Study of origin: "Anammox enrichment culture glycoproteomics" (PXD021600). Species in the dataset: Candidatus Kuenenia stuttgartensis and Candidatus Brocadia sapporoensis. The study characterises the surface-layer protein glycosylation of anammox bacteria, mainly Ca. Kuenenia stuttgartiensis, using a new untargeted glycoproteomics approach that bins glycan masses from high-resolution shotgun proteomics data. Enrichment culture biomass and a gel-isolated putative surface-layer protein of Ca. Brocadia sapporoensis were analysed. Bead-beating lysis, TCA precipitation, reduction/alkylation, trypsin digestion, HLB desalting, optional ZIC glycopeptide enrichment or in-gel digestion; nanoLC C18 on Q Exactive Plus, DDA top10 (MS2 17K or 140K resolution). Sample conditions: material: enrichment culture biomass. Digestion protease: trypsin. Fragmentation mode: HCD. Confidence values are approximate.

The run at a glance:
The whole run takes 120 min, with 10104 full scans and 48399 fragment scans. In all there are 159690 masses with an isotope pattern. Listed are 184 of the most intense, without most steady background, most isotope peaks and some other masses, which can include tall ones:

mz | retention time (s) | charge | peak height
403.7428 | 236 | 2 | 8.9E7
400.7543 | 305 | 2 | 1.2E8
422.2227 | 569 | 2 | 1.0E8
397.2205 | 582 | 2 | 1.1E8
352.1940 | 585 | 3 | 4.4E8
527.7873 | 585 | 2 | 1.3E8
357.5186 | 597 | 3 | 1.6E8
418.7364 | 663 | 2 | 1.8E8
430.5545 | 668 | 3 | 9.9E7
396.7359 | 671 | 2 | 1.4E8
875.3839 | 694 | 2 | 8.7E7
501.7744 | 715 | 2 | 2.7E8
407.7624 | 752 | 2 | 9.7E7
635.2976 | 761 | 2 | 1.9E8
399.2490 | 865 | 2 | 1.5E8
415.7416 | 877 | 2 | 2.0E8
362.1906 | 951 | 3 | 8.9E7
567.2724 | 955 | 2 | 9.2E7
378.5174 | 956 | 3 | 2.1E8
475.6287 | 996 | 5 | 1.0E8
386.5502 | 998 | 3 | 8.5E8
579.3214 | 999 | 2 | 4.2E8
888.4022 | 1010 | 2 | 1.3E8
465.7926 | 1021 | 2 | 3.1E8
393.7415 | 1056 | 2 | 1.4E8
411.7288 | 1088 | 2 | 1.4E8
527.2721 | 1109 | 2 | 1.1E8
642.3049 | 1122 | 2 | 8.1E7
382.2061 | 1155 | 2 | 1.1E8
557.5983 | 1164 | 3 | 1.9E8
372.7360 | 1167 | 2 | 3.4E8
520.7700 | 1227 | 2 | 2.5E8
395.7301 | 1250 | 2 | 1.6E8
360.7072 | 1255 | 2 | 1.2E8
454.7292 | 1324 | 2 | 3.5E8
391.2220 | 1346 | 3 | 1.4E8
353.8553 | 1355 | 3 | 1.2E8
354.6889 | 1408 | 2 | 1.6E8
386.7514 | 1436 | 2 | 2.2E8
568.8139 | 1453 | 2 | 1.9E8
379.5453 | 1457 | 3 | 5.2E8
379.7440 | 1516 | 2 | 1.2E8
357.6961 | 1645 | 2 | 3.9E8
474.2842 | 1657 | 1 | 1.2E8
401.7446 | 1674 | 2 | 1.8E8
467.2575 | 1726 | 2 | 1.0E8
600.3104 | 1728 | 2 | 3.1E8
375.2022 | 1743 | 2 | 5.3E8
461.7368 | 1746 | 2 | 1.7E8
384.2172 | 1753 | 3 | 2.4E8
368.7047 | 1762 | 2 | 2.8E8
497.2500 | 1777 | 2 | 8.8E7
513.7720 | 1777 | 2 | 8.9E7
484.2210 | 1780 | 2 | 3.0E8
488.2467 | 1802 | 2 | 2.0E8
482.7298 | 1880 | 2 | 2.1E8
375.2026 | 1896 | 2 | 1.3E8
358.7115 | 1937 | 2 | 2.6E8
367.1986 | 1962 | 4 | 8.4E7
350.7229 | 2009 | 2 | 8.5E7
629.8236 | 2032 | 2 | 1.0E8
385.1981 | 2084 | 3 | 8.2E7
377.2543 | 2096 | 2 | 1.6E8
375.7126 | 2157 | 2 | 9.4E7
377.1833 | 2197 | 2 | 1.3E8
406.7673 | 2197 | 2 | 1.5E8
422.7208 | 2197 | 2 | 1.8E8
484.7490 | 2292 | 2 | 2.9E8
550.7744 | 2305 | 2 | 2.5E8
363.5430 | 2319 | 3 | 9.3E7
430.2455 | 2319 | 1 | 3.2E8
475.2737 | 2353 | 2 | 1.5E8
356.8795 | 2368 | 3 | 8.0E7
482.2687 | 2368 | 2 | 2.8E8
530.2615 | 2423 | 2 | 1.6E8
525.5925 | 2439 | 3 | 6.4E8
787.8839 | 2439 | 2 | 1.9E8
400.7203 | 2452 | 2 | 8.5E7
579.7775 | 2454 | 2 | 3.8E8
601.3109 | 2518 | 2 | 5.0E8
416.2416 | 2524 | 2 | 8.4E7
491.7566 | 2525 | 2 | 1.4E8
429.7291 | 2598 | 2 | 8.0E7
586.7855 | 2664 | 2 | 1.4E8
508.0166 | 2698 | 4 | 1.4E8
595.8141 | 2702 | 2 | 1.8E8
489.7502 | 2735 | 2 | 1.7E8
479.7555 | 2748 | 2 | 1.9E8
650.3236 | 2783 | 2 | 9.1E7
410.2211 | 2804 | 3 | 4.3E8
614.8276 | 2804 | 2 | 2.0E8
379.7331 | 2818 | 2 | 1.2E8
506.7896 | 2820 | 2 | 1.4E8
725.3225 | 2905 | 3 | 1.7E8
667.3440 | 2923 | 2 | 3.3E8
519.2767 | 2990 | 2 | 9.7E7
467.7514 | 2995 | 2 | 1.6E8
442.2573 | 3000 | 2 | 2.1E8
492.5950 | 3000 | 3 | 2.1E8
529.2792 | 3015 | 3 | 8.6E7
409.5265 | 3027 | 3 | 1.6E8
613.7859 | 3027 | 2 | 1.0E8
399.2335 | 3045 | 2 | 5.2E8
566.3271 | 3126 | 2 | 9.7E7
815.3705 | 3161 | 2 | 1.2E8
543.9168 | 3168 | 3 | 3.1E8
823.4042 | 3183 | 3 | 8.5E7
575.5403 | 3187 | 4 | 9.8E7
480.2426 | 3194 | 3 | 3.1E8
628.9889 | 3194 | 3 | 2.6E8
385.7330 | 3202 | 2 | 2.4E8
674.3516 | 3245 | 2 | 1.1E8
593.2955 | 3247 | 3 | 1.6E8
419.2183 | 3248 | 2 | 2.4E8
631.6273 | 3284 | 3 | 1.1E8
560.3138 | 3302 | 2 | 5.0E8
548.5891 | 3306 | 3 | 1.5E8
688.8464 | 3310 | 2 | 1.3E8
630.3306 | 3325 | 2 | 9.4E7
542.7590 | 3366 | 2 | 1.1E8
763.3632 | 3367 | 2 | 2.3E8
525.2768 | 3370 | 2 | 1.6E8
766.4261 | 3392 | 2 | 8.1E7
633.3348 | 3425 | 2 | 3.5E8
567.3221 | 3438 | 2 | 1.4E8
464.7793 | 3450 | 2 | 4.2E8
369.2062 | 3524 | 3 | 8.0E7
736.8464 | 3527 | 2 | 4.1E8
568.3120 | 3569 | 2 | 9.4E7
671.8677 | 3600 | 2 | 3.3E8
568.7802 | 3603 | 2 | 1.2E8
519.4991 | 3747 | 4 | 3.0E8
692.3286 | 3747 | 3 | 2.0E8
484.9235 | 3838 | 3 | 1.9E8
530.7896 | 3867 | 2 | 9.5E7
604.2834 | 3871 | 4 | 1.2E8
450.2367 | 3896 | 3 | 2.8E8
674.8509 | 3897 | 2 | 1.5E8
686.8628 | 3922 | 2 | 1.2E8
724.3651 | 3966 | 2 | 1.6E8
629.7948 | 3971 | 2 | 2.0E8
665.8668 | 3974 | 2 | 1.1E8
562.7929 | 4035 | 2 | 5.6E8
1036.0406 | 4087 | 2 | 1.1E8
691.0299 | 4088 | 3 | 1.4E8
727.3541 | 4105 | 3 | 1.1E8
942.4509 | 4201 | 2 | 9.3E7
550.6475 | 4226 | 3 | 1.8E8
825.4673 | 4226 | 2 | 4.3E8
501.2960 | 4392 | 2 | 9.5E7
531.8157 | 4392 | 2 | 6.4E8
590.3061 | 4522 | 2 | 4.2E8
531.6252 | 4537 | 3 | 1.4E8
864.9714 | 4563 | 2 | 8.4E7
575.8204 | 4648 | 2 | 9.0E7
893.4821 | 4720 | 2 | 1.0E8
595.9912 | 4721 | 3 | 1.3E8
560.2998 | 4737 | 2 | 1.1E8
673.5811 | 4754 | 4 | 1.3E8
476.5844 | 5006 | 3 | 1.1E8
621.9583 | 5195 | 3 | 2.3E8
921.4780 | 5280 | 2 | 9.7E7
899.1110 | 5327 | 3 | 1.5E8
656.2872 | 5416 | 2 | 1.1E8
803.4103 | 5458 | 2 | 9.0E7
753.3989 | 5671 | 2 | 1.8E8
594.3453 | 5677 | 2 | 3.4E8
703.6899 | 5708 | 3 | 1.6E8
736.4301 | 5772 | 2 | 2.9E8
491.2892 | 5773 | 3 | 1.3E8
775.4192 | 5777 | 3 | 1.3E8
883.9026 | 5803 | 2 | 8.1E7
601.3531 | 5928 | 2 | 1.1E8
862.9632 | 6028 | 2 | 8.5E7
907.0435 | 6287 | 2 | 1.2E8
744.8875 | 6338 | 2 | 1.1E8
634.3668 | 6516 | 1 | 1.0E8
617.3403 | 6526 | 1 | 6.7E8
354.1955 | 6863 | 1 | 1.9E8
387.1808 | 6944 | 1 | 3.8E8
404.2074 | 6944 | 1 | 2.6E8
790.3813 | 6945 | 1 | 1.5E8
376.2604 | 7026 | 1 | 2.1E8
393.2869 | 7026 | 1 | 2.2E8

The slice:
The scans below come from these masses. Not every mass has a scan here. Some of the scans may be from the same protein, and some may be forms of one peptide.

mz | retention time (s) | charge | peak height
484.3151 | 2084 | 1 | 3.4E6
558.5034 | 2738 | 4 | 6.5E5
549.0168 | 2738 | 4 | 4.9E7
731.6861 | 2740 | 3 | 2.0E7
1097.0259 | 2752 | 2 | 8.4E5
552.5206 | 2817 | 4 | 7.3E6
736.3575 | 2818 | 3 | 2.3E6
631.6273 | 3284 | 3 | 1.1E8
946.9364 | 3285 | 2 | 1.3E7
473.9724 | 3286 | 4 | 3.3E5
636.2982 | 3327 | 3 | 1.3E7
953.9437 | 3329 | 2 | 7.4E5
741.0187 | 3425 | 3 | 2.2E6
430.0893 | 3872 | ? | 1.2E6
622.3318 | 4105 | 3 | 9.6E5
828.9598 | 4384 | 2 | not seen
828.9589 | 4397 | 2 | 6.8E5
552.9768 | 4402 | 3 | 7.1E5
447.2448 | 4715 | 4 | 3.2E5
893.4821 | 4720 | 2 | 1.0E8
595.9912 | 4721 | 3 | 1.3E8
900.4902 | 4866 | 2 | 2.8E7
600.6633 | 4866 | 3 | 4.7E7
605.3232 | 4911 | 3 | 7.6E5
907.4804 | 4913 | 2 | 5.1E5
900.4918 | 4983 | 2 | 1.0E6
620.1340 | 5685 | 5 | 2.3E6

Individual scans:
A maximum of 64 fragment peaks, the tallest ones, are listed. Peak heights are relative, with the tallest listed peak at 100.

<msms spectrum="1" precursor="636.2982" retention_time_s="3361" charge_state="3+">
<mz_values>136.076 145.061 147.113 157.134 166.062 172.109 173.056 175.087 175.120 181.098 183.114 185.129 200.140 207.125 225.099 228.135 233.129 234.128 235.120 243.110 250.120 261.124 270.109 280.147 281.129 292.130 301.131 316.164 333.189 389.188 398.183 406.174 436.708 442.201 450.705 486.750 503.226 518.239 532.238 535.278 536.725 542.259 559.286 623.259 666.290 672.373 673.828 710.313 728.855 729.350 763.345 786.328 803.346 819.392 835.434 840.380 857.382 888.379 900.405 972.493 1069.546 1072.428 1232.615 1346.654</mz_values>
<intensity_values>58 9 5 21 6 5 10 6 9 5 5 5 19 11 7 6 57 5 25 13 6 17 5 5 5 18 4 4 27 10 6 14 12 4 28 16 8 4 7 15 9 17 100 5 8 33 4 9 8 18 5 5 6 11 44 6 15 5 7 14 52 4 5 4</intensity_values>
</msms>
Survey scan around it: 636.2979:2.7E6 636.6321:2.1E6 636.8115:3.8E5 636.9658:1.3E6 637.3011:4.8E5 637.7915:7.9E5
Call: GDPYQNYPHYIPEGSR(me) - moderate; or GDPYQNYPHYIPE(me)GSR - very low
The doubt is over which residue is modified.
Source protein: Hydrazine synthase subunit alpha (kuste2861, Q1Q0T2, Kuenenia stuttgartiensis), if the peptide is right
Ion assignments (first sequence): y5 (559.286), Y immonium (136.076), internal-PY-CO (233.129), y9 (1069.546), y7 (835.434), y6 (672.373), y3 (333.189), internal-PH (235.120), y12-NH3 2+ (729.350), internal-YQ (292.130), y5-NH3 (542.259), internal-PY (261.124), y8 2+ (486.750), y9 2+ (535.278), y8 (972.493), internal-YQN (406.174), internal-QN (243.110), y13 2+ (819.392), internal-PH-CO (207.125), b2 (173.056), b9 2+ (536.725), a2 (145.061), b11-NH3 2+ (666.290), y12-H2O 2+ (728.855), internal-PYQN (503.226), internal-YPH (398.183), b3 (270.109), y5 2+ (280.147), y1-NH3 (172.109), y10 (1232.615), internal-PYQNYP (763.345), internal-HY (301.131), y11 (1346.654), y3-NH3 (316.164), y11 2+ (673.828)

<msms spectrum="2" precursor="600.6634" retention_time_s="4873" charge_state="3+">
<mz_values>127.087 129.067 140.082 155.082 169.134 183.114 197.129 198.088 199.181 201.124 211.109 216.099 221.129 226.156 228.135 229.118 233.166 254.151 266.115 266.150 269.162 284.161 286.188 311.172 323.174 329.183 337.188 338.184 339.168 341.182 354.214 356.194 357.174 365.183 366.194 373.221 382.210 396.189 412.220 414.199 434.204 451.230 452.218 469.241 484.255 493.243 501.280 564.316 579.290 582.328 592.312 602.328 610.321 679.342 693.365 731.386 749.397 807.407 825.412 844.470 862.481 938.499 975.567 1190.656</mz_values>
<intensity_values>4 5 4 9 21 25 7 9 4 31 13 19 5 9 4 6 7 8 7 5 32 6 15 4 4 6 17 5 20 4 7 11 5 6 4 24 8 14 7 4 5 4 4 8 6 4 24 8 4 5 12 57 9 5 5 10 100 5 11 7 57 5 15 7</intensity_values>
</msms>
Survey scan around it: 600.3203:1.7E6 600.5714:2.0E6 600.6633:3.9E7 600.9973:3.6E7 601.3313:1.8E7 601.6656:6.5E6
Call: EVQGPVSQILFTQSPR(me) - high
Source protein: Hydrazine synthase subunit alpha (kuste2861, Q1Q0T2, Kuenenia stuttgartiensis)
Ion assignments: y6 (749.397), y7 (862.481), y5 (602.328), y2-NH3 (269.162), a2 (201.124), y4 (501.280), y3 (373.221), internal-PV-CO (169.134), b3-H2O (339.168), internal-SQ (216.099), y2 (286.188), y8 (975.567), b4-H2O (396.189), b2-H2O (211.109), b6-H2O (592.312), y3-NH3 (356.194), b8 (825.412), y6-H2O (731.386), b6 (610.321), internal-SQ-H2O (198.088), internal-GP (155.082), internal-VQGP (382.210), internal-GPV (254.151), internal-PV (197.129), internal-PVSQ (412.220), y10 (1190.656), y7-H2O (844.470), b2 (229.118), a3 (329.183), internal-PVS (284.161), y4-NH3 (484.255), b7-H2O (679.342), b9 (938.499), b3 (357.174), a6 (582.328), internal-PVS-H2O (266.150), b8-H2O (807.407), b4 (414.199), internal-VQ (228.135), internal-GPVS (341.182), internal-GP-CO (127.087), y6-H2O 2+ (366.194), b5-H2O (493.243)

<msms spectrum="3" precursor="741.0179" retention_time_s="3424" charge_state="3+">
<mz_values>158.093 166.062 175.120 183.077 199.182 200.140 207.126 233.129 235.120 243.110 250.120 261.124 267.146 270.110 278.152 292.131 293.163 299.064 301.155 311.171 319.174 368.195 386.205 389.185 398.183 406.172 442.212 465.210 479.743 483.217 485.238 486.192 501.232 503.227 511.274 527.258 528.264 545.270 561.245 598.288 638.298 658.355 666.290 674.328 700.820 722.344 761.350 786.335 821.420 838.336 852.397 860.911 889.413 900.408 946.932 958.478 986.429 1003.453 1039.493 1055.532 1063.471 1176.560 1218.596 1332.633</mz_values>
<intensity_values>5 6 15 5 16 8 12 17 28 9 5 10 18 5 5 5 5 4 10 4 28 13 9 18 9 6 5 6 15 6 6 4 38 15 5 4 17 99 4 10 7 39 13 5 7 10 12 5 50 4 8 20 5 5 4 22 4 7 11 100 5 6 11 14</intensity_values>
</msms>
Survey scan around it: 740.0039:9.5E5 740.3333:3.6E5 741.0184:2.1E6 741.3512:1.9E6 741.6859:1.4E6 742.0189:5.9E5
Call: (fo)-TAKGDPYQNYPHYIPEGSR - high
Source protein: Hydrazine synthase subunit alpha (kuste2861, Q1Q0T2, Kuenenia stuttgartiensis)
Ion assignments: y9 (1055.532), y5 (545.270), y7 (821.420), y6 (658.355), b5 (501.232), internal-PH (235.120), y3 (319.174), y8 (958.478), y14 2+ (860.911), internal-PYQ (389.185), y9 2+ (528.264), internal-PY-CO (233.129), y1 (175.120), internal-PYQN (503.227), y8 2+ (479.743), y11 (1332.633), b4-H2O (368.195), internal-PYQNY (666.290), b7 (761.350), internal-PH-CO (207.126), y10 (1218.596), internal-PY (261.124), b6 (598.288), y12-NH3 2+ (722.344), b4 (386.205), internal-QN (243.110), internal-YPH (398.183), internal-AK (200.140), y14-NH3 2+ (852.397), b9 (1003.453), b12 2+ (700.820), internal-YQN (406.172), b5-H2O (483.217), internal-GDP (270.110), internal-YQ (292.131), b2-H2O (183.077), b8 (889.413), y17 3+ (674.328), y1-NH3 (158.093), b3-H2O (311.171), y5-H2O (527.258), y16 2+ (946.932), internal-YPHY (561.245), b9-NH3 (986.429)

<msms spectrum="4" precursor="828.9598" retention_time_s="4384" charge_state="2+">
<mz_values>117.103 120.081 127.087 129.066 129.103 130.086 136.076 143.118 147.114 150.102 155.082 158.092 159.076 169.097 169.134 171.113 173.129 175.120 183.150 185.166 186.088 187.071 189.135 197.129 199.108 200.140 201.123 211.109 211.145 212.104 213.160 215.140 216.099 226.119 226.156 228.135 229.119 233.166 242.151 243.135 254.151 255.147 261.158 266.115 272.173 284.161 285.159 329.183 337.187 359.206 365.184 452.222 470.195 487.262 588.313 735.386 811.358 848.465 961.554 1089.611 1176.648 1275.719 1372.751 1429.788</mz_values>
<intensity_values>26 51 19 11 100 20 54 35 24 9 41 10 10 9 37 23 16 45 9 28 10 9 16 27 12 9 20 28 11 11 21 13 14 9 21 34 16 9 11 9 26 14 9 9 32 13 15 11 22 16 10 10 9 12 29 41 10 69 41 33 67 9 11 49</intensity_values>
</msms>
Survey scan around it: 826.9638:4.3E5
Call: VQGPVSQILFTQSPR - very high
Source protein: Hydrazine synthase subunit alpha (kuste2861, Q1Q0T2, Kuenenia stuttgartiensis)
Ion assignments: y7 (848.465), y10 (1176.648), F immonium (120.081), y13 (1429.788), y1 (175.120), y8 (961.554), y6 (735.386), internal-GP (155.082), internal-PV-CO (169.134), b2 (228.135), y9 (1089.611), y2 (272.173), y5 (588.313), b2-NH3 (211.109), internal-PV (197.129), internal-GPV (254.151), internal-GP-CO (127.087), y3 (359.206), b3 (285.159), internal-SQ (216.099), y2-NH3 (255.147), internal-PVS (284.161), y4 (487.262), internal-SQI (329.183), internal-QI (242.151), y12 (1372.751), y1-NH3 (158.092), b4-NH3 (365.184), internal-QG (186.088), a2 (200.140), y11 (1275.719)

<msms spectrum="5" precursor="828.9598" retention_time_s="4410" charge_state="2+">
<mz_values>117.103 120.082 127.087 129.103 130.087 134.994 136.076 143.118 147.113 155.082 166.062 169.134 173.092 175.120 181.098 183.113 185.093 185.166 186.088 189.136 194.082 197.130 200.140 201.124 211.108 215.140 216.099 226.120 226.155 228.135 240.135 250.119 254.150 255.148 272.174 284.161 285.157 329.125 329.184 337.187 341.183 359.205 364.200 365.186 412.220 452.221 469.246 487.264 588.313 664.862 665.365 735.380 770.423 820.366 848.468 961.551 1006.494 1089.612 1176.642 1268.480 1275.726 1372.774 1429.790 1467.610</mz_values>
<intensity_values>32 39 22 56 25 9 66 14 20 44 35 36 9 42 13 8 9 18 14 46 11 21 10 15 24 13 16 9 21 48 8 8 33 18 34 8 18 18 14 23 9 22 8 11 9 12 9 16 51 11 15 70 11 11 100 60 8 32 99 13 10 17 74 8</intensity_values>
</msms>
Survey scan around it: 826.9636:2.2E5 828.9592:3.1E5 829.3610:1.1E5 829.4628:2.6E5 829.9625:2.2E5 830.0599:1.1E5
The same precursor as scan 4 and at about the same time. Recurring here: that scan's y5, y6, y7, y8, y9, y10, y12 and y13.
Call: VQGPVSQILFTQSPR - very high
Source protein: Hydrazine synthase subunit alpha (kuste2861, Q1Q0T2, Kuenenia stuttgartiensis)
Ion assignments: y7 (848.468), y10 (1176.642), y13 (1429.790), y6 (735.380), y8 (961.551), y5 (588.313), b2 (228.135), internal-GP (155.082), y1 (175.120), F immonium (120.082), internal-PV-CO (169.134), y2 (272.174), internal-GPV (254.150), y9 (1089.612), b2-NH3 (211.108), y3 (359.205), internal-GP-CO (127.087), internal-PV (197.130), y2-NH3 (255.148), b3 (285.157), y12 (1372.774), internal-SQ (216.099), y4 (487.264), internal-QG (186.088), internal-SQI (329.184), b4-NH3 (365.186), y14-H2O 2+ (770.423), a2 (200.140), internal-GPVS (341.183), internal-PVSQ (412.220), internal-SP (185.093), internal-PVS (284.161), b4-H2O (364.200)

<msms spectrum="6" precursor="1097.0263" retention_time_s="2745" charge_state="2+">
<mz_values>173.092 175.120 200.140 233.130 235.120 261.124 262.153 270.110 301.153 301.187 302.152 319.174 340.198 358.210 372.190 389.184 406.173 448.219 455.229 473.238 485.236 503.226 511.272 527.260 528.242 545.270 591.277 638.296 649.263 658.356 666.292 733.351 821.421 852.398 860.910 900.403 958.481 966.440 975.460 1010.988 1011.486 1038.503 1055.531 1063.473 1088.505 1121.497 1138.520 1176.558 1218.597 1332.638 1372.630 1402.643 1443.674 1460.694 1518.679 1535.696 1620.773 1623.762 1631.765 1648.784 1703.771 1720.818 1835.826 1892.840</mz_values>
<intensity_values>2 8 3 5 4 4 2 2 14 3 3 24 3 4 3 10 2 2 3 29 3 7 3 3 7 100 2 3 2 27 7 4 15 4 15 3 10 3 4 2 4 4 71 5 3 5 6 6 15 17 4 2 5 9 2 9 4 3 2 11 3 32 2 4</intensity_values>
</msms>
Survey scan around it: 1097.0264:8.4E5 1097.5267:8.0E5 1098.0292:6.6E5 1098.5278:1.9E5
Relative to scan 3, this peptide measures about 27.99 Da lighter. Shared peaks include scan 3's y5, y6, y7, y8, y9, y10, y11 and y14 2+. Moved by the same mass: that scan's b4 to 358.210, b5 to 473.238, b7 to 733.351, b9 to 975.460.
Call: TAKGDPYQNYPHYIPEGSR - very high
Source protein: Hydrazine synthase subunit alpha (kuste2861, Q1Q0T2, Kuenenia stuttgartiensis)
Ion assignments: y5 (545.270), y9 (1055.531), y14 (1720.818), b5 (473.238), y6 (658.356), y3 (319.174), y11 (1332.638), y7 (821.421), y10 (1218.597), y14 2+ (860.910), internal-KGD (301.153), b14 (1648.784), y8 (958.481), internal-PYQ (389.184), b13 (1535.696), y12 (1460.694), y1 (175.120), y5-NH3 (528.242), internal-PYQNY (666.292), internal-PYQN (503.226), b10 (1138.520), b10-NH3 (1121.497), internal-PY-CO (233.130), y12-NH3 (1443.674), y17 2+ 13C (1011.486), b7 (733.351), internal-PH (235.120), y14-NH3 2+ (852.398), b12 (1372.630), b4 (358.210), internal-PY (261.124), y9-NH3 (1038.503), b9 (975.460), internal-AKGD (372.190), b5-H2O (455.229), y5-H2O (527.260), y14-NH3 (1703.771), internal-PHYI (511.272), y13 (1623.762), b4-H2O (340.198), internal-AK (200.140), b3 (301.187), y3-NH3 (302.152), p-NH3 2+ (1088.505), internal-YQN (406.173), b2 (173.092), y17 2+ (1010.988), y2 (262.153), b14-NH3 (1631.765), b13-NH3 (1518.679), y4 (448.219), internal-GDP (270.110), y15 (1835.826)

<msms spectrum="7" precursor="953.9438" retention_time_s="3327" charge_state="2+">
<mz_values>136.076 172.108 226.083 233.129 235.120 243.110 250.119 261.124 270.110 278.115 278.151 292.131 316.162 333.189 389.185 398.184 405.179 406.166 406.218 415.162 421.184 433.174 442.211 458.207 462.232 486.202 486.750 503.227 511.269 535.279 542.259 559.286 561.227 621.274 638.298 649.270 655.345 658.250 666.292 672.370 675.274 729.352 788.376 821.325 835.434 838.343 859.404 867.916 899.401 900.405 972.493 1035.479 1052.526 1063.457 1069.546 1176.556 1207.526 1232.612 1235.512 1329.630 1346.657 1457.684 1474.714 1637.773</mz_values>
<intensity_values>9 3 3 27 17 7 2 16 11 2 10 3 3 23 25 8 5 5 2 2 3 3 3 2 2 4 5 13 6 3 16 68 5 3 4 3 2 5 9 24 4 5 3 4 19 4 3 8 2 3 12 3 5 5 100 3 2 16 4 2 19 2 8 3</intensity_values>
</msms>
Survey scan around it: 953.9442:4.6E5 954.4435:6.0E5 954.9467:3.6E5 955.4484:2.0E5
Call: GDPYQNYPHYIPEGSR(me) - high
Source protein: Hydrazine synthase subunit alpha (kuste2861, Q1Q0T2, Kuenenia stuttgartiensis)
Ion assignments: y9 (1069.546), y5 (559.286), internal-PY-CO (233.129), internal-PYQ (389.185), y6 (672.370), y3 (333.189), y7 (835.434), y11 (1346.657), internal-PH (235.120), y10 (1232.612), internal-PY (261.124), y5-NH3 (542.259), internal-PYQN (503.227), y8 (972.493), b3 (270.110), b11-NH3 2+ (666.292), Y immonium (136.076), y12 (1474.714), internal-YPH (398.184), y14 2+ (867.916), internal-QN (243.110), internal-PHYI (511.269), b6-NH3 (658.250), a4 (405.179), y12-NH3 2+ (729.352), y8 2+ (486.750), y9-NH3 (1052.526), b5 (561.227), b6 (675.274), b7 (838.343), b10 (1235.512), y14-NH3 2+ (859.404), internal-YQ (292.131), b4 (433.174), y9 2+ (535.279), y1-NH3 (172.108), y13 (1637.773), y3-NH3 (316.162), y6-NH3 (655.345), internal-NY-CO (250.119), y12-NH3 (1457.684), y11-NH3 (1329.630), y4 (462.232), internal-NY (278.115), a10 (1207.526), b4-H2O (415.162)

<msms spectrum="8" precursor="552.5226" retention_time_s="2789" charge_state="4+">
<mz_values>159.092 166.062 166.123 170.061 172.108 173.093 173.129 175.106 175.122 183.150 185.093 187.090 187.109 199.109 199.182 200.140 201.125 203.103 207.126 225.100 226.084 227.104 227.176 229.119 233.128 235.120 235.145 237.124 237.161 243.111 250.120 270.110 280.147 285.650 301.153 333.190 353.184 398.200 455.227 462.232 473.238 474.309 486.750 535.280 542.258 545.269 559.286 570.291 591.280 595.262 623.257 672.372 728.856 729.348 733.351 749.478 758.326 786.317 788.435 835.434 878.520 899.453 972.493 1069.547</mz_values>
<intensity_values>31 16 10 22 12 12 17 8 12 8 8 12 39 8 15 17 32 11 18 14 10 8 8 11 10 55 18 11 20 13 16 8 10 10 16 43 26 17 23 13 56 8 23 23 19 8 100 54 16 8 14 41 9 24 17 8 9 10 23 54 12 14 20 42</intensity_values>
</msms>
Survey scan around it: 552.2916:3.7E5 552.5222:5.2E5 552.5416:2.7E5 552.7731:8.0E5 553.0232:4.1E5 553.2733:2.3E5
Against scan 6, this peptide measures about 14.02 Da heavier. Recurring here: scan 6's b2, b5 and b7. Moved by the same mass: that scan's y3 to 333.190, y4 to 462.232, y5 to 559.286, y6 to 672.372, y7 to 835.434.
Call: TAKGDPYQNYPHYIPEGSR(me) - moderate; or TAKGDPYQNYPHYIPE(me)GSR - very low
The doubt is over which residue is modified.
Source protein: Hydrazine synthase subunit alpha (kuste2861, Q1Q0T2, Kuenenia stuttgartiensis), if the peptide is right
Ion assignments (first sequence): y5 (559.286), b5 (473.238), internal-PH (235.120), b6 (570.291), y7 (835.434), y3 (333.190), y9 (1069.547), y6 (672.372), y12-NH3 2+ (729.348), b5-H2O (455.227), y9 2+ (535.280), y8 2+ (486.750), y8 (972.493), y5-NH3 (542.258), internal-PH-CO (207.126), b7 (733.351), internal-AK (200.140), internal-KGD (301.153), internal-QN (243.111), y4 (462.232), y1-NH3 (172.108), b2 (173.093), b5 2+ (237.124), y5 2+ (280.147), b6 2+ (285.650), y12-H2O 2+ (728.856), internal-PE-CO (199.109), internal-GDP (270.110), internal-PE (227.104)

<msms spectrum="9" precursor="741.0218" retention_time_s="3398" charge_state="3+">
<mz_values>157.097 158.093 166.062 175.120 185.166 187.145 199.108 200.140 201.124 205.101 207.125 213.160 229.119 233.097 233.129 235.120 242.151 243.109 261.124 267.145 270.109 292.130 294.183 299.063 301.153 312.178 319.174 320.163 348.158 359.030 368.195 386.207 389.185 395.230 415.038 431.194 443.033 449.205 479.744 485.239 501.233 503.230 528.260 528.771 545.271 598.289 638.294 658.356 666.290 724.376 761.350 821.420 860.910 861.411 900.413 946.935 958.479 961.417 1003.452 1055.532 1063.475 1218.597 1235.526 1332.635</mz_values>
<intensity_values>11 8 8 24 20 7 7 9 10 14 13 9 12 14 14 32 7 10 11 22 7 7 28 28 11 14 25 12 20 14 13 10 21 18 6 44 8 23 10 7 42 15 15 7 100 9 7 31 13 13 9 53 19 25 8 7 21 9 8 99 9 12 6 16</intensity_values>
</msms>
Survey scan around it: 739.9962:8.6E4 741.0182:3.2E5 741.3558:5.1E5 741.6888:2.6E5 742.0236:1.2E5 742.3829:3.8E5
Same precursor as scan 3 and at about the same time. The peaks in common include scan 3's y7, y8, y8 2+, y9, y10, y11, y14 2+ and y16 2+.
Call: (fo)-TAKGDPYQNYPHYIPEGSR - high
Source protein: Hydrazine synthase subunit alpha (kuste2861, Q1Q0T2, Kuenenia stuttgartiensis)
Ion assignments: y5 (545.271), y9 (1055.532), y7 (821.420), y4-NH3 (431.194), b5 (501.233), internal-PH (235.120), y6 (658.356), y3 (319.174), y14 2+ 13C (861.411), y1 (175.120), y8 (958.479), internal-PYQ (389.185), y14 2+ (860.910), y11 (1332.635), internal-PYQN (503.230), internal-PY-CO (233.129), b4-H2O (368.195), internal-PYQNY (666.290), internal-PH-CO (207.125), y10 (1218.597), internal-PY (261.124), internal-KGD (301.153), y8 2+ (479.744), b4 (386.207), internal-QN (243.109), internal-AK (200.140), b6 (598.289), b7 (761.350), b9 (1003.452), y1-NH3 (158.093), y16 2+ (946.935), internal-GDP (270.109), internal-YQ (292.130)

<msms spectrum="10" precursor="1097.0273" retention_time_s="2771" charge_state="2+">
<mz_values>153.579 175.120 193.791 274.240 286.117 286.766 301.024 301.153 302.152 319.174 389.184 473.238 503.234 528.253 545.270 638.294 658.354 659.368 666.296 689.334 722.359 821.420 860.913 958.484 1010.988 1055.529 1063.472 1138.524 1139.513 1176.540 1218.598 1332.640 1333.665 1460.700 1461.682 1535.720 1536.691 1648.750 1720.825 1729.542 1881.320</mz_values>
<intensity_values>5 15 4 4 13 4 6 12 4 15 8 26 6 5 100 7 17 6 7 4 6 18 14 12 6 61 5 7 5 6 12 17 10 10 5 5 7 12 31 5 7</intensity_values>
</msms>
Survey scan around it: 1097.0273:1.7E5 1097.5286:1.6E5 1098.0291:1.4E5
The same precursor as scan 6 and at about the same time. The peaks in common include scan 6's y8, y9, y10, y11, y12, y14, y14 2+ and y17 2+.
Call: TAKGDPYQNYPHYIPEGSR - very high
Source protein: Hydrazine synthase subunit alpha (kuste2861, Q1Q0T2, Kuenenia stuttgartiensis)
Ion assignments: y5 (545.270), y9 (1055.529), y14 (1720.825), b5 (473.238), y7 (821.420), y6 (658.354), y11 (1332.640), y1 (175.120), y3 (319.174), y14 2+ (860.913), y10 (1218.598), internal-KGD (301.153), y8 (958.484), y12 (1460.700), internal-PYQ (389.184), b10 (1138.524), internal-PYQNY (666.296), y17 2+ (1010.988), y3-NH3 (302.152)

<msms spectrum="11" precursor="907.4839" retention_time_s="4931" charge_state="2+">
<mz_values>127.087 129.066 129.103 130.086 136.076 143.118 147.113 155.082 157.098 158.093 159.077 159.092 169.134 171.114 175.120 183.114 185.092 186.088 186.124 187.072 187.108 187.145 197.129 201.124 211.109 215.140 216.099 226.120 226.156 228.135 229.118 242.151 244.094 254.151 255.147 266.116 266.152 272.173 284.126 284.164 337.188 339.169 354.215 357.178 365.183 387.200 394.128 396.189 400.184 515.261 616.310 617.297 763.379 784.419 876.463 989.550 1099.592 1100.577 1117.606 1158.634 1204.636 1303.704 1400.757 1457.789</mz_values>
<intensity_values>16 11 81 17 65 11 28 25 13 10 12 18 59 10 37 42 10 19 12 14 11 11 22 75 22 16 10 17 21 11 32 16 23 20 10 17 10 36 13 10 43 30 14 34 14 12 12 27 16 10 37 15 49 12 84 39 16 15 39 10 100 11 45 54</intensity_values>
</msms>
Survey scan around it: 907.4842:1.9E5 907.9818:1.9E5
Relative to scan 2, this peptide measures about 13.98 Da heavier. The peaks in common include that scan's b2 and b3. Shifted by that mass: scan 2's y3 to 387.200, y4 to 515.261, y5 to 616.310, y6 to 763.379, y7 to 876.463.
Call: EVQGPVSQILFTQS(fo)PR - high
Source protein: Hydrazine synthase subunit alpha (kuste2861, Q1Q0T2, Kuenenia stuttgartiensis)
Ion assignments: y10 (1204.636), y7 (876.463), a2 (201.124), internal-PV-CO (169.134), y13 (1457.789), y6 (763.379), y12 (1400.757), y8 (989.550), y9 (1117.606), y1 (175.120), y5 (616.310), y2 (272.173), b3 (357.178), b2 (229.118), b3-H2O (339.169), b4-H2O (396.189), internal-GP (155.082), internal-QS(fo) (244.094), internal-PV (197.129), b2-H2O (211.109), internal-GPV (254.151), internal-QG (186.088), internal-GP-CO (127.087), internal-QI (242.151), y9-H2O (1099.592), y9-NH3 (1100.577), y14-H2O 2+ (784.419), y3 (387.200), internal-VS (187.108), internal-VQ (228.135), y11 (1303.704), y2-NH3 (255.147), internal-PVS-H2O (266.152), y4 (515.261), internal-PVS (284.164), internal-SQ (216.099), y1-NH3 (158.093)

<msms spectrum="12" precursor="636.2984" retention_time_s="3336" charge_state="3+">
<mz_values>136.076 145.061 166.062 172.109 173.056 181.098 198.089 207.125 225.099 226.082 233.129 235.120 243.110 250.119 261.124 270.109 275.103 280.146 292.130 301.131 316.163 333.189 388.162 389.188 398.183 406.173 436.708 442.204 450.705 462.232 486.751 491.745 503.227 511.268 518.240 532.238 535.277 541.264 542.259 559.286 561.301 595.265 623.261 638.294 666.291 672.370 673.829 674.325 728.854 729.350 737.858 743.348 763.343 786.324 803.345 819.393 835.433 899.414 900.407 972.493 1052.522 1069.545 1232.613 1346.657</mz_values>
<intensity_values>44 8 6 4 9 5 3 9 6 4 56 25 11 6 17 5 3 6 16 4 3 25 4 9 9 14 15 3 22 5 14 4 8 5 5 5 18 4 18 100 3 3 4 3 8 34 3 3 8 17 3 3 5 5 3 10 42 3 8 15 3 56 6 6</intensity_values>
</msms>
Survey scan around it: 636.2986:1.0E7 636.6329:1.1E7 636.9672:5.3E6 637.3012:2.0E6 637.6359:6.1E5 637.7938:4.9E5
Same neutral mass as scan 7, in a different charge state and at about the same time. Shared peaks include scan 7's y6, y7, y8, y8 2+, y9, y9 2+, y10 and y11.
Call: GDPYQNYPHYIPEGSR(me) - high
Source protein: Hydrazine synthase subunit alpha (kuste2861, Q1Q0T2, Kuenenia stuttgartiensis)
Ion assignments: y5 (559.286), y9 (1069.545), internal-PY-CO (233.129), Y immonium (136.076), y7 (835.433), y6 (672.370), y3 (333.189), internal-PH (235.120), y9 2+ (535.277), y5-NH3 (542.259), internal-PY (261.124), y12-NH3 2+ (729.350), internal-YQ (292.130), y8 (972.493), internal-YQN (406.173), y8 2+ (486.751), internal-QN (243.110), y13 2+ (819.393), internal-PH-CO (207.125), internal-YPH (398.183), b2 (173.056), a2 (145.061), internal-PYQN (503.227), b11-NH3 2+ (666.291), y12-H2O 2+ (728.854), y5 2+ (280.146), y10 (1232.613), y11 (1346.657), internal-PYQNYP (763.343), b3 (270.109), internal-PHYI (511.268), y4 (462.232), y1-NH3 (172.109), internal-HY (301.131), y3-NH3 (316.163), y11 2+ 13C (674.325), y11 2+ (673.829), y12 2+ (737.858), y9-NH3 (1052.522)

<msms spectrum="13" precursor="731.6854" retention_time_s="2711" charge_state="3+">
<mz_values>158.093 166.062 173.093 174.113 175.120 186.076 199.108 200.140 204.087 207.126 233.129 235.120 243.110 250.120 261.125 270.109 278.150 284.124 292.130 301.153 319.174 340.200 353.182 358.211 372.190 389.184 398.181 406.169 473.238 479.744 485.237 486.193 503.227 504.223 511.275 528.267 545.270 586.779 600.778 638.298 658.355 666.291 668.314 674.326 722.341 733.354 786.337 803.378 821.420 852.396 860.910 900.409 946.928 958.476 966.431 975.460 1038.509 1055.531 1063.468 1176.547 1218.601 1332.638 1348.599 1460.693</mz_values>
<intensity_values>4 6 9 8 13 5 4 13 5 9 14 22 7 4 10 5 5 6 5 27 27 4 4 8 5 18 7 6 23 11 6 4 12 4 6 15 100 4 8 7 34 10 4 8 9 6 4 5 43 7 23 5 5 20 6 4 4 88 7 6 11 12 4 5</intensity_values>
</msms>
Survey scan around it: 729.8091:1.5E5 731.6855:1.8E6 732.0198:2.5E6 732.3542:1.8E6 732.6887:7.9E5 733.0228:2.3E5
Same neutral mass as scan 6, in a different charge state. Recurring here: scan 6's y6, y7, y8, y9, y10, y11, y12 and y14 2+.
Call: TAKGDPYQNYPHYIPEGSR - very high
Source protein: Hydrazine synthase subunit alpha (kuste2861, Q1Q0T2, Kuenenia stuttgartiensis)
Ion assignments: y5 (545.270), y9 (1055.531), y7 (821.420), y6 (658.355), internal-KGD (301.153), y3 (319.174), b5 (473.238), y14 2+ (860.910), internal-PH (235.120), y8 (958.476), internal-PYQ (389.184), y9 2+ (528.267), internal-PY-CO (233.129), internal-AK (200.140), y1 (175.120), internal-PYQN (503.227), y11 (1332.638), y10 (1218.601), y8 2+ (479.744), internal-PY (261.125), internal-PYQNY (666.291), b2 (173.093), y12-NH3 2+ (722.341), internal-PH-CO (207.126), y17 3+ (674.326), b4 (358.211), internal-YPH (398.181), internal-QN (243.110), y14-NH3 2+ (852.396), internal-PEG (284.124), b7 (733.354), internal-AKGD (372.190), y13-H2O 2+ (803.378), internal-YQ (292.130), y12 (1460.693), internal-GDP (270.109), y16 2+ (946.928), b9 (975.460), b4-H2O (340.200), y1-NH3 (158.093), y9-NH3 (1038.509)

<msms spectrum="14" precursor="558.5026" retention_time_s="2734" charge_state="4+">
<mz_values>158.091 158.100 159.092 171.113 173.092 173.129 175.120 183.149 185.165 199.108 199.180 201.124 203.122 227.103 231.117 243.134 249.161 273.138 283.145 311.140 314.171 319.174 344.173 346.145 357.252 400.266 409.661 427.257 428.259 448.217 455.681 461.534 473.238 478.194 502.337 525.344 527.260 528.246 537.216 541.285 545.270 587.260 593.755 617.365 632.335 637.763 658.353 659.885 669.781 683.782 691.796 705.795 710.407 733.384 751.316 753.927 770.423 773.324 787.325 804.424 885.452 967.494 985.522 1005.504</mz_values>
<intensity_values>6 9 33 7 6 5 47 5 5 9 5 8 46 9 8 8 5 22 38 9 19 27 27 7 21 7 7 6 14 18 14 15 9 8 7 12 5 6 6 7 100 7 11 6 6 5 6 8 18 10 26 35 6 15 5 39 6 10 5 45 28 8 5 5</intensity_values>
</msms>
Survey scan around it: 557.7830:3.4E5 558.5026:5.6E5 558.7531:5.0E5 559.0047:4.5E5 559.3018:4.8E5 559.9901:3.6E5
Call: TAKGDPYQNYPHYIPEGSR plus a calcium ion in place of two protons (+37.947 Da), site not determined - low
Source protein: Hydrazine synthase subunit alpha (kuste2861, Q1Q0T2, Kuenenia stuttgartiensis), if the peptide is right
Ion assignments: y5 (545.270), y1 (175.120), b12 2+ (705.795), y3 (319.174), y5 2+ (273.138), y4 (448.217), y5-NH3 (528.246), y6 (658.353), y1-NH3 (158.091), b2 (173.092), b13 2+ (787.325), y5-H2O (527.260)

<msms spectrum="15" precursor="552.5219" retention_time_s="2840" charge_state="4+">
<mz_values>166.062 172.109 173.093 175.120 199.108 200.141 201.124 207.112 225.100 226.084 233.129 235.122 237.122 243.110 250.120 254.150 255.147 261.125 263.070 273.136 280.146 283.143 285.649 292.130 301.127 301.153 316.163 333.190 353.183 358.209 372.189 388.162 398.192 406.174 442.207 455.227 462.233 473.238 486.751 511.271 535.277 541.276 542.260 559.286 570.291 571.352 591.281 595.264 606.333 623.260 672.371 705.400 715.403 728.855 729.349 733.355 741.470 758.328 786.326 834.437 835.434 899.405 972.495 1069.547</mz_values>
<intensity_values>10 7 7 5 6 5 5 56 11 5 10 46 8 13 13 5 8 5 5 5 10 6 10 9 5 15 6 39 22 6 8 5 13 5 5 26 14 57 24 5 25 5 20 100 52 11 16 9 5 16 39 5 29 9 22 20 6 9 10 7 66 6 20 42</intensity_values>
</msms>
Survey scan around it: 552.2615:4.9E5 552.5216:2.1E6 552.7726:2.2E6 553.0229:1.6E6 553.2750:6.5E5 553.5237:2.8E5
Against scan 10, this peptide measures about 14.02 Da heavier. Shared peaks include that scan's b5. Moved by the same mass: scan 10's y3 to 333.190, y5 to 559.286, y6 to 672.371, y7 to 835.434, y8 to 972.495.
Call: TAKGDPYQNYPHYIPEGSR(me) - moderate
Source protein: Hydrazine synthase subunit alpha (kuste2861, Q1Q0T2, Kuenenia stuttgartiensis), if the peptide is right
Ion assignments: y5 (559.286), y7 (835.434), b5 (473.238), b6 (570.291), internal-PH (235.122), y9 (1069.547), y6 (672.371), y3 (333.190), b5-H2O (455.227), y9 2+ (535.277), y8 2+ (486.751), y12-NH3 2+ (729.349), b7 (733.355), y8 (972.495), y5-NH3 (542.260), internal-KGD (301.153), y4 (462.233), internal-QN (243.110), internal-PY-CO (233.129), y5 2+ (280.146), b6 2+ (285.649), y12-H2O 2+ (728.855), internal-YQ (292.130), b5 2+ (237.122), internal-AKGD (372.189), b2 (173.093), y1-NH3 (172.109), y3-NH3 (316.163), b4 (358.209), internal-AK (200.141), internal-PY (261.125), internal-PHYI (511.271), internal-YQN (406.174), y5-H2O (541.276)

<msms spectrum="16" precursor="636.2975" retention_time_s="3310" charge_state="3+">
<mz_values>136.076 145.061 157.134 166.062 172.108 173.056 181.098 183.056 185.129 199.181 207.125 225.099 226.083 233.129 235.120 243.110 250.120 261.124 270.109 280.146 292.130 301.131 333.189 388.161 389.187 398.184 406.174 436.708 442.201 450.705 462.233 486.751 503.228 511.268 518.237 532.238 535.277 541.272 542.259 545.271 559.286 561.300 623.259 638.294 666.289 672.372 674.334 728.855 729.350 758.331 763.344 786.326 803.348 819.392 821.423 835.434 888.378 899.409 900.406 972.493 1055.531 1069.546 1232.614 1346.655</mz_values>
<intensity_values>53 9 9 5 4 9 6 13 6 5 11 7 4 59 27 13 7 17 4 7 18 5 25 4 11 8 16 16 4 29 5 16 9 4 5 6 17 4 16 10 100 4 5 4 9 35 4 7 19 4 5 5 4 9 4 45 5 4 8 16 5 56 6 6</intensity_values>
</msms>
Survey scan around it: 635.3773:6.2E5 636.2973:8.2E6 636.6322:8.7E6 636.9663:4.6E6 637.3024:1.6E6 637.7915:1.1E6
The same neutral mass as scan 7, in a different charge state and at about the same time. Shared peaks include scan 7's y6, y7, y8, y8 2+, y9, y9 2+, y10 and y11.
Call: GDPYQNYPHYIPEGSR(me) - moderate
Source protein: Hydrazine synthase subunit alpha (kuste2861, Q1Q0T2, Kuenenia stuttgartiensis), if the peptide is right
Ion assignments: y5 (559.286), internal-PY-CO (233.129), y9 (1069.546), Y immonium (136.076), y7 (835.434), y6 (672.372), internal-PH (235.120), y3 (333.189), y12-NH3 2+ (729.350), internal-YQ (292.130), internal-PY (261.124), y9 2+ (535.277), y8 2+ (486.751), internal-YQN (406.174), y5-NH3 (542.259), y8 (972.493), internal-QN (243.110), internal-PH-CO (207.125), a2 (145.061), y13 2+ (819.392), b2 (173.056), internal-PYQN (503.228), b11-NH3 2+ (666.289), internal-YPH (398.184), y12-H2O 2+ (728.855), y5 2+ (280.146), y11 (1346.655), y10 (1232.614), internal-PYQNYP (763.344), y4 (462.233), internal-HY (301.131), b3 (270.109), internal-PHYI (511.268), y1-NH3 (172.108), y5-H2O (541.272)

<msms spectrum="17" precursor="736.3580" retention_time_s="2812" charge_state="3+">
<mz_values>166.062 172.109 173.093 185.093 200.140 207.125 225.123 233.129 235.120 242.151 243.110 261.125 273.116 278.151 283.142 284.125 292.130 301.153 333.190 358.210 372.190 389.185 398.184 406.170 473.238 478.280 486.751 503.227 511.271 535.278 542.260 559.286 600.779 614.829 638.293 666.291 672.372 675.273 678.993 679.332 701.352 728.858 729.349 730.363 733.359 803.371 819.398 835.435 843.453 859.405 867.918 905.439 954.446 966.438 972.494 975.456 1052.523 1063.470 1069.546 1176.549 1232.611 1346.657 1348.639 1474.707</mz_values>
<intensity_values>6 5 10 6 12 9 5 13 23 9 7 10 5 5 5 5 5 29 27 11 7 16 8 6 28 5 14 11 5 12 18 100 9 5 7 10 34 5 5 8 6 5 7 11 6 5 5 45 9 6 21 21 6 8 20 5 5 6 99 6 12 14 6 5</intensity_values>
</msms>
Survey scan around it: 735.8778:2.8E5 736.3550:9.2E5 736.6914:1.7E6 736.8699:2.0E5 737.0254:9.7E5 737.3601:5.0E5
Relative to scan 10, this peptide measures about 14.01 Da heavier. The peaks in common include that scan's b5. Moved by the same mass: that scan's y3 to 333.190, y5 to 559.286, y6 to 672.372, y7 to 835.435, y8 to 972.494.
Call: TAKGDPYQNYPHYIPEGSR(me) - high
Source protein: Hydrazine synthase subunit alpha (kuste2861, Q1Q0T2, Kuenenia stuttgartiensis)
Ion assignments: y5 (559.286), y9 (1069.546), y7 (835.435), y6 (672.372), internal-KGD (301.153), b5 (473.238), y3 (333.190), internal-PH (235.120), y14 2+ (867.918), y8 (972.494), y5-NH3 (542.260), internal-PYQ (389.185), y11 (1346.657), y8 2+ (486.751), internal-PY-CO (233.129), internal-AK (200.140), y9 2+ (535.278), y10 (1232.611), internal-PYQN (503.227), b4 (358.210), internal-PYQNY (666.291), internal-PY (261.125), b2 (173.093), internal-PH-CO (207.125), internal-YPH (398.184), y17 3+ 13C (679.332), y12-NH3 2+ (729.349), internal-QN (243.110), internal-AKGD (372.190), y14-NH3 2+ (859.405), b7 (733.359), internal-YQ (292.130), y9-NH3 (1052.523), internal-PEG (284.125), y12 (1474.707), y1-NH3 (172.109), internal-PHYI (511.271), y13 2+ (819.398), b9 (975.456), y12-H2O 2+ (728.858), y17 3+ (678.993)

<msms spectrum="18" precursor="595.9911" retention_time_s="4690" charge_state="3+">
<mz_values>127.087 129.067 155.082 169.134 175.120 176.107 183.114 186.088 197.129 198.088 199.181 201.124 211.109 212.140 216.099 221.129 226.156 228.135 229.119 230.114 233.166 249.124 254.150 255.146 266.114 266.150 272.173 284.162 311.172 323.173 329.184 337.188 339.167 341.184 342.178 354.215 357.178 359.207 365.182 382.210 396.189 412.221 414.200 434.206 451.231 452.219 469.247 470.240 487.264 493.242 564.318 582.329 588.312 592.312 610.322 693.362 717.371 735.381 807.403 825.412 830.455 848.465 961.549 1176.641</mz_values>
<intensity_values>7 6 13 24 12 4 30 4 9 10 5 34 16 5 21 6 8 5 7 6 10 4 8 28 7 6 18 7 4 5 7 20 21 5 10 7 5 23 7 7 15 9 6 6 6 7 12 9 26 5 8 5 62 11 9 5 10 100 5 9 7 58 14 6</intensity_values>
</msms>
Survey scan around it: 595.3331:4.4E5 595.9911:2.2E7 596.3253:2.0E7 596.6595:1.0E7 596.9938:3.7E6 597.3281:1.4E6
Compared with scan 2, the neutral mass is about 14.02 Da lighter. The peaks in common include that scan's b2, b3, b4, b6 and b8. Moved by the same mass: that scan's y2 to 272.173, y3 to 359.207, y4 to 487.264, y5 to 588.312, y6 to 735.381.
Call: EVQGPVSQILFTQSPR - very high
Source protein: Hydrazine synthase subunit alpha (kuste2861, Q1Q0T2, Kuenenia stuttgartiensis)
Ion assignments: y6 (735.381), y5 (588.312), y7 (848.465), a2 (201.124), y2-NH3 (255.146), y4 (487.264), internal-PV-CO (169.134), y3 (359.207), b3-H2O (339.167), internal-SQ (216.099), y2 (272.173), b2-H2O (211.109), b4-H2O (396.189), y8 (961.549), internal-GP (155.082), y1 (175.120), b6-H2O (592.312), y3-NH3 (342.178), internal-SQ-H2O (198.088), y6-H2O (717.371), y4-NH3 (470.240), b8 (825.412), internal-PVSQ (412.221), b6 (610.322), internal-PV (197.129), internal-GPV (254.150), internal-VQGP (382.210), internal-PVS (284.162), internal-GP-CO (127.087), a3 (329.184), b2 (229.119), y7-H2O (830.455), b4 (414.200), internal-FT-CO (221.129), y10 (1176.641), internal-PVS-H2O (266.150), internal-TQ (230.114), b3 (357.178), internal-GPVS (341.184), a6 (582.329), b5-H2O (493.242), internal-VQ (228.135), b8-H2O (807.403), internal-FT (249.124), internal-QG (186.088)

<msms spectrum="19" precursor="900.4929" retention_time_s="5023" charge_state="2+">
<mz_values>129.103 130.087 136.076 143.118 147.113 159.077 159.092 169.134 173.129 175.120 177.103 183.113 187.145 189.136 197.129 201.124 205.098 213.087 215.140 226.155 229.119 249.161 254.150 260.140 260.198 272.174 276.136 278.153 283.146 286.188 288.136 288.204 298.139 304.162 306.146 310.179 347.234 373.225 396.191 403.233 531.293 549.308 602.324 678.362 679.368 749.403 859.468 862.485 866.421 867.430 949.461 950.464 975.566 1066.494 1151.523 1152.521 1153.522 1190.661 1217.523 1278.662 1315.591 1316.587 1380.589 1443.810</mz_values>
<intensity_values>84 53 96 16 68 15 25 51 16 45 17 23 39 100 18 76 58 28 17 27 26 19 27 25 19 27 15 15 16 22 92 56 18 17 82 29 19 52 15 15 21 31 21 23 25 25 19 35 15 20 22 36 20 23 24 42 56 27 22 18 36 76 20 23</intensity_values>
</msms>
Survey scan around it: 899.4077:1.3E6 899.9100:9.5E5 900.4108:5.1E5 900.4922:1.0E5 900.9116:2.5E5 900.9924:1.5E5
The same neutral mass as scan 2, in a different charge state, but 2 min later. The peaks in common include scan 2's b2, y2, y3, y5, y6, y7, y8 and y10.
Call: EVQGPVSQILFTQSPR(me) - high
Source protein: Hydrazine synthase subunit alpha (kuste2861, Q1Q0T2, Kuenenia stuttgartiensis)
Ion assignments: y1 (189.136), a2 (201.124), y3 (373.225), y7 (862.485), internal-GPV (254.150), y10 (1190.661), b2 (229.119), y6 (749.403), y13 (1443.810), y2 (286.188), y5 (602.324), y8 (975.566), b4-H2O (396.191)

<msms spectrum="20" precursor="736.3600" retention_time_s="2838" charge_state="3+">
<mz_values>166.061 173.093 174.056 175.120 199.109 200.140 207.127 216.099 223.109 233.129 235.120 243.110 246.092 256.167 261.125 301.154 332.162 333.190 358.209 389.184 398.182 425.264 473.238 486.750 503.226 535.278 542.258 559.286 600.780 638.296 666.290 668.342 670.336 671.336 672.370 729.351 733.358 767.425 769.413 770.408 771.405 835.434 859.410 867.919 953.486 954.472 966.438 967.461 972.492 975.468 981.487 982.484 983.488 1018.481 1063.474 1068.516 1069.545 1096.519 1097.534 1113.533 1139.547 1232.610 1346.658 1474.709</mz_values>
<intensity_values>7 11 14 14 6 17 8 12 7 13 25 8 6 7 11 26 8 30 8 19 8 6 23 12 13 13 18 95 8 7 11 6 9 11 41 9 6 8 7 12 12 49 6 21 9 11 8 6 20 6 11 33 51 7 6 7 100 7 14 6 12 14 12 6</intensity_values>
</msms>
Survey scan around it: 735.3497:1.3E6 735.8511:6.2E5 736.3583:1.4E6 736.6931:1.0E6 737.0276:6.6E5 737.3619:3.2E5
Same precursor as scan 17 and at about the same time. A modification may sit on another residue here, which would move the fragments between the two sites. Recurring here: that scan's y8, y8 2+, y9, y9 2+, y10, y11, y12 and y14 2+.
Call: TAKGDPYQNYPHYIPE(me)GSR - low; or TAKGDPYQNYPHYIPEGSR(me) - very low
The doubt is over which residue is modified.
Source protein: Hydrazine synthase subunit alpha (kuste2861, Q1Q0T2, Kuenenia stuttgartiensis), if the peptide is right
Ion assignments (first sequence): y9 (1069.545), y5 (559.286), y7 (835.434), y6 (672.370), internal-KGD (301.154), internal-PH (235.120), b5 (473.238), y14 2+ (867.919), y8 (972.492), internal-PYQ (389.184), y5-NH3 (542.258), internal-AK (200.140), y1 (175.120), y10 (1232.610), internal-PY-CO (233.129), y9 2+ (535.278), internal-PYQN (503.226), y8 2+ (486.750), y11 (1346.658), internal-PY (261.125), b2 (173.093), internal-PYQNY (666.290), y12-NH3 2+ (729.351), internal-QN (243.110), b4 (358.209), internal-PH-CO (207.127), internal-YPH (398.182), y4-NH3 2+ (223.109), y12 (1474.709), y14-NH3 2+ (859.410), b7 (733.358)

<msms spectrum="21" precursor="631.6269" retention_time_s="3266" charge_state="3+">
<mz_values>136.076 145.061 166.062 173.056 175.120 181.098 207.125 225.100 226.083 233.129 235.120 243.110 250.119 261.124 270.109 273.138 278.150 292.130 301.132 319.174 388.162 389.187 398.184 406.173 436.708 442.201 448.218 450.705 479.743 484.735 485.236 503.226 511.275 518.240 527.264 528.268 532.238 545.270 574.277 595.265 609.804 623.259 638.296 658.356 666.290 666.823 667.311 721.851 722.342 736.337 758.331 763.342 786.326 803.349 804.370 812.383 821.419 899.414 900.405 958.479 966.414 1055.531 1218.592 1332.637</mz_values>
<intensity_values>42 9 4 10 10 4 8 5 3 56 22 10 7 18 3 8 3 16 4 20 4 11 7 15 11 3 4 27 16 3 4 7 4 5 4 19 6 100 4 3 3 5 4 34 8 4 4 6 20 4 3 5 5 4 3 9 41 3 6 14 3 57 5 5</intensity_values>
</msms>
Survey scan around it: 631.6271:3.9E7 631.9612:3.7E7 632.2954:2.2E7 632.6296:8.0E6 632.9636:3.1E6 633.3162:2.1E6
Compared with scan 7, this peptide measures about 14.01 Da lighter. The peaks in common include scan 7's b3. Shifted by that mass: that scan's y3 to 319.174, y4 to 448.218, y5 to 545.270, y6 to 658.356, y7 to 821.419.
Call: GDPYQNYPHYIPEGSR - very high
Source protein: Hydrazine synthase subunit alpha (kuste2861, Q1Q0T2, Kuenenia stuttgartiensis)
Ion assignments: y5 (545.270), y9 (1055.531), internal-PY-CO (233.129), Y immonium (136.076), y7 (821.419), y6 (658.356), internal-PH (235.120), y3 (319.174), y12-NH3 2+ (722.342), y9 2+ (528.268), internal-PY (261.124), internal-YQ (292.130), y8 2+ (479.743), internal-YQN (406.173), y8 (958.479), internal-QN (243.110), y1 (175.120), b2 (173.056), y13 2+ (812.383), a2 (145.061), internal-PH-CO (207.125), b11-NH3 2+ (666.290), y5 2+ (273.138), internal-PYQN (503.226), internal-YPH (398.184), y12-H2O 2+ (721.851), y11 (1332.637), y10 (1218.592), internal-PYQNYP (763.342), y5-H2O (527.264), y14 3+ (574.277), y4 (448.218), internal-HY (301.132), y11 2+ (666.823), b3 (270.109), y10 2+ (609.804)

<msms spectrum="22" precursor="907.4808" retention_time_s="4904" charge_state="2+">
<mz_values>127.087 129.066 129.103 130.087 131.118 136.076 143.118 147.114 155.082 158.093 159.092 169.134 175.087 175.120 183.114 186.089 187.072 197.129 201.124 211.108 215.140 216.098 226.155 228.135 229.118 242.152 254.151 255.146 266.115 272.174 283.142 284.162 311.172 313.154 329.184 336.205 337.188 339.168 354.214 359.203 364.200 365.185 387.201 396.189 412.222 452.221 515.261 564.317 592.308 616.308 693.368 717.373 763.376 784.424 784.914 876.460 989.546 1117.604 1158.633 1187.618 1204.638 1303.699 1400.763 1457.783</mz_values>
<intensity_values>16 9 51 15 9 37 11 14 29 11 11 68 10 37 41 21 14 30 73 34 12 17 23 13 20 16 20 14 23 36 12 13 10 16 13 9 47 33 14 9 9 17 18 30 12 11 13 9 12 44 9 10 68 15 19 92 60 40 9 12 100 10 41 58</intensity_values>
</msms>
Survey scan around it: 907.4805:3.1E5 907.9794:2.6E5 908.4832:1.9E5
Same precursor as scan 11 and at about the same time. Shared peaks include that scan's y6, y7, y8, y9, y10, y11, y12 and y13.
Call: EVQGPVSQILFTQS(fo)PR - high
Source protein: Hydrazine synthase subunit alpha (kuste2861, Q1Q0T2, Kuenenia stuttgartiensis)
Ion assignments: y10 (1204.638), y7 (876.460), a2 (201.124), y6 (763.376), internal-PV-CO (169.134), y8 (989.546), y13 (1457.783), y5 (616.308), y12 (1400.763), y9 (1117.604), y1 (175.120), y2 (272.174), b2-H2O (211.108), b3-H2O (339.168), b4-H2O (396.189), internal-PV (197.129), internal-GP (155.082), internal-QG (186.089), b2 (229.118), internal-GPV (254.151), y14-NH3 2+ (784.914), y3 (387.201), internal-SQ (216.098), internal-GP-CO (127.087), internal-QI (242.152), y14-H2O 2+ (784.424), y2-NH3 (255.146), internal-VQ (228.135), a3 (329.184), internal-PVS (284.162), y4 (515.261), internal-PVSQ (412.222), y10-NH3 (1187.618), b6-H2O (592.308), internal-QGP (283.142), y1-NH3 (158.093), y11 (1303.699)

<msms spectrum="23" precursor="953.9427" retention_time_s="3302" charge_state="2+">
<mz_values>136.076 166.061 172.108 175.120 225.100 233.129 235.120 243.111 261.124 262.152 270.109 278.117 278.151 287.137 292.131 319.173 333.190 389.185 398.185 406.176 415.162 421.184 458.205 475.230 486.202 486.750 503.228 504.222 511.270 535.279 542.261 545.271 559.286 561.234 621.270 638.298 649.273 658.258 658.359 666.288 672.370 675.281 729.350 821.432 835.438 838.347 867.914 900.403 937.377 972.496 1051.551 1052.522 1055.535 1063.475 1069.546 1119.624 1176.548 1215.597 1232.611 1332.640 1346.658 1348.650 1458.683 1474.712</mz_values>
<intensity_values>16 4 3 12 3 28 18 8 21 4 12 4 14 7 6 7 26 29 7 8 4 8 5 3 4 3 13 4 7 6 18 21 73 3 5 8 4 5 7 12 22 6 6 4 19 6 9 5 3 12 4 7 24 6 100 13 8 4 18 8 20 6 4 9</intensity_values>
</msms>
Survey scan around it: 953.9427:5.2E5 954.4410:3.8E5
The same precursor as scan 7 and at about the same time. A modification may sit on another residue here, which would move the fragments between the two sites. The peaks in common include scan 7's y8, y8 2+, y9, y9 2+, y10, y11, y12 and y14 2+.
Call: GDPYQNYPHYIPE(me)GSR - high
Source protein: Hydrazine synthase subunit alpha (kuste2861, Q1Q0T2, Kuenenia stuttgartiensis)
Ion assignments: y9 (1069.546), y5 (559.286), internal-PYQ (389.185), internal-PY-CO (233.129), y6 (672.370), internal-PY (261.124), y11 (1346.658), y7 (835.438), internal-PH (235.120), y10 (1232.611), y5-NH3 (542.261), Y immonium (136.076), internal-PYQN (503.228), y8 (972.496), y1 (175.120), b3 (270.109), b11-NH3 2+ (666.288), y12 (1474.712), y14 2+ (867.914), internal-QN (243.111), internal-YQN (406.176), internal-PHYI (511.270), y3 (319.173), y9-NH3 (1052.522), internal-YPH (398.185), y9 2+ (535.279), b6 (675.281), b7 (838.347), y12-NH3 2+ (729.350), internal-YQ (292.131), b6-NH3 (658.258), y2 (262.152), internal-NY (278.117), b4-H2O (415.162), y9-H2O (1051.551), y10-NH3 (1215.597), y8 2+ (486.750), b5 (561.234)

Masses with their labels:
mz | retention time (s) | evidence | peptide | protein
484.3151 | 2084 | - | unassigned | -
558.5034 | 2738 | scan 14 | TAKGDPYQNYPHYIPEGSR with a calcium ion in place of two protons (+37.947 Da) (unlocalised) (only a guess) | kuste2861, if the peptide is right
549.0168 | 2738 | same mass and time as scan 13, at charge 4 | TAKGDPYQNYPHYIPEGSR | kuste2861
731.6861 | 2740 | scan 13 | TAKGDPYQNYPHYIPEGSR | kuste2861
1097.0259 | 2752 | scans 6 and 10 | TAKGDPYQNYPHYIPEGSR | kuste2861
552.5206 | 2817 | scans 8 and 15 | TAKGDPYQNYPHYIPEGSR(me) (uncertain) | kuste2861, if the peptide is right
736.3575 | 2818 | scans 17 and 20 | TAKGDPYQNYPHYIPEGSR(me) | kuste2861
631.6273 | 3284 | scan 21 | GDPYQNYPHYIPEGSR | kuste2861
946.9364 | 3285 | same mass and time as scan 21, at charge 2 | GDPYQNYPHYIPEGSR | kuste2861
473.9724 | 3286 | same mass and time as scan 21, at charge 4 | GDPYQNYPHYIPEGSR | kuste2861
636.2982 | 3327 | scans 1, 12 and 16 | GDPYQNYPHYIPEGSR(me) | kuste2861
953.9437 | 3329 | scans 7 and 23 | GDPYQNYPHYIPEGSR(me) | kuste2861
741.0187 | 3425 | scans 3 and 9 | (fo)-TAKGDPYQNYPHYIPEGSR | kuste2861
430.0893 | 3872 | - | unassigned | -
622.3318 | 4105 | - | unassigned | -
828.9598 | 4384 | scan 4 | VQGPVSQILFTQSPR | kuste2861
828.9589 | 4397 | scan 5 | VQGPVSQILFTQSPR | kuste2861
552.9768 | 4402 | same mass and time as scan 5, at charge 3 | VQGPVSQILFTQSPR | kuste2861
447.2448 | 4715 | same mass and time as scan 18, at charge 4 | EVQGPVSQILFTQSPR | kuste2861
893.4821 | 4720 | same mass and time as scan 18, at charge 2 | EVQGPVSQILFTQSPR | kuste2861
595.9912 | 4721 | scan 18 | EVQGPVSQILFTQSPR | kuste2861
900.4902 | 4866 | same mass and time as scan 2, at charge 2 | EVQGPVSQILFTQSPR(me) | kuste2861
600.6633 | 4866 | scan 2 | EVQGPVSQILFTQSPR(me) | kuste2861
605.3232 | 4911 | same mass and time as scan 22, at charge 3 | EVQGPVSQILFTQS(fo)PR | kuste2861
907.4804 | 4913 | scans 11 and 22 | EVQGPVSQILFTQS(fo)PR | kuste2861
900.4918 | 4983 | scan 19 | EVQGPVSQILFTQSPR(me) | kuste2861
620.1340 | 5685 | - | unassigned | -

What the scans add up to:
- Scans 2, 3, 4, 5, 6, 7, 9, 10, 11, 12, 13, 17, 18, 19, 21, 22 and 23: 4 peptides of Hydrazine synthase subunit alpha (kuste2861, Q1Q0T2, Kuenenia stuttgartiensis). These scans cover residues 51-85 of its 809 residues. Scans 1, 8, 14, 15, 16 and 20 may belong here too.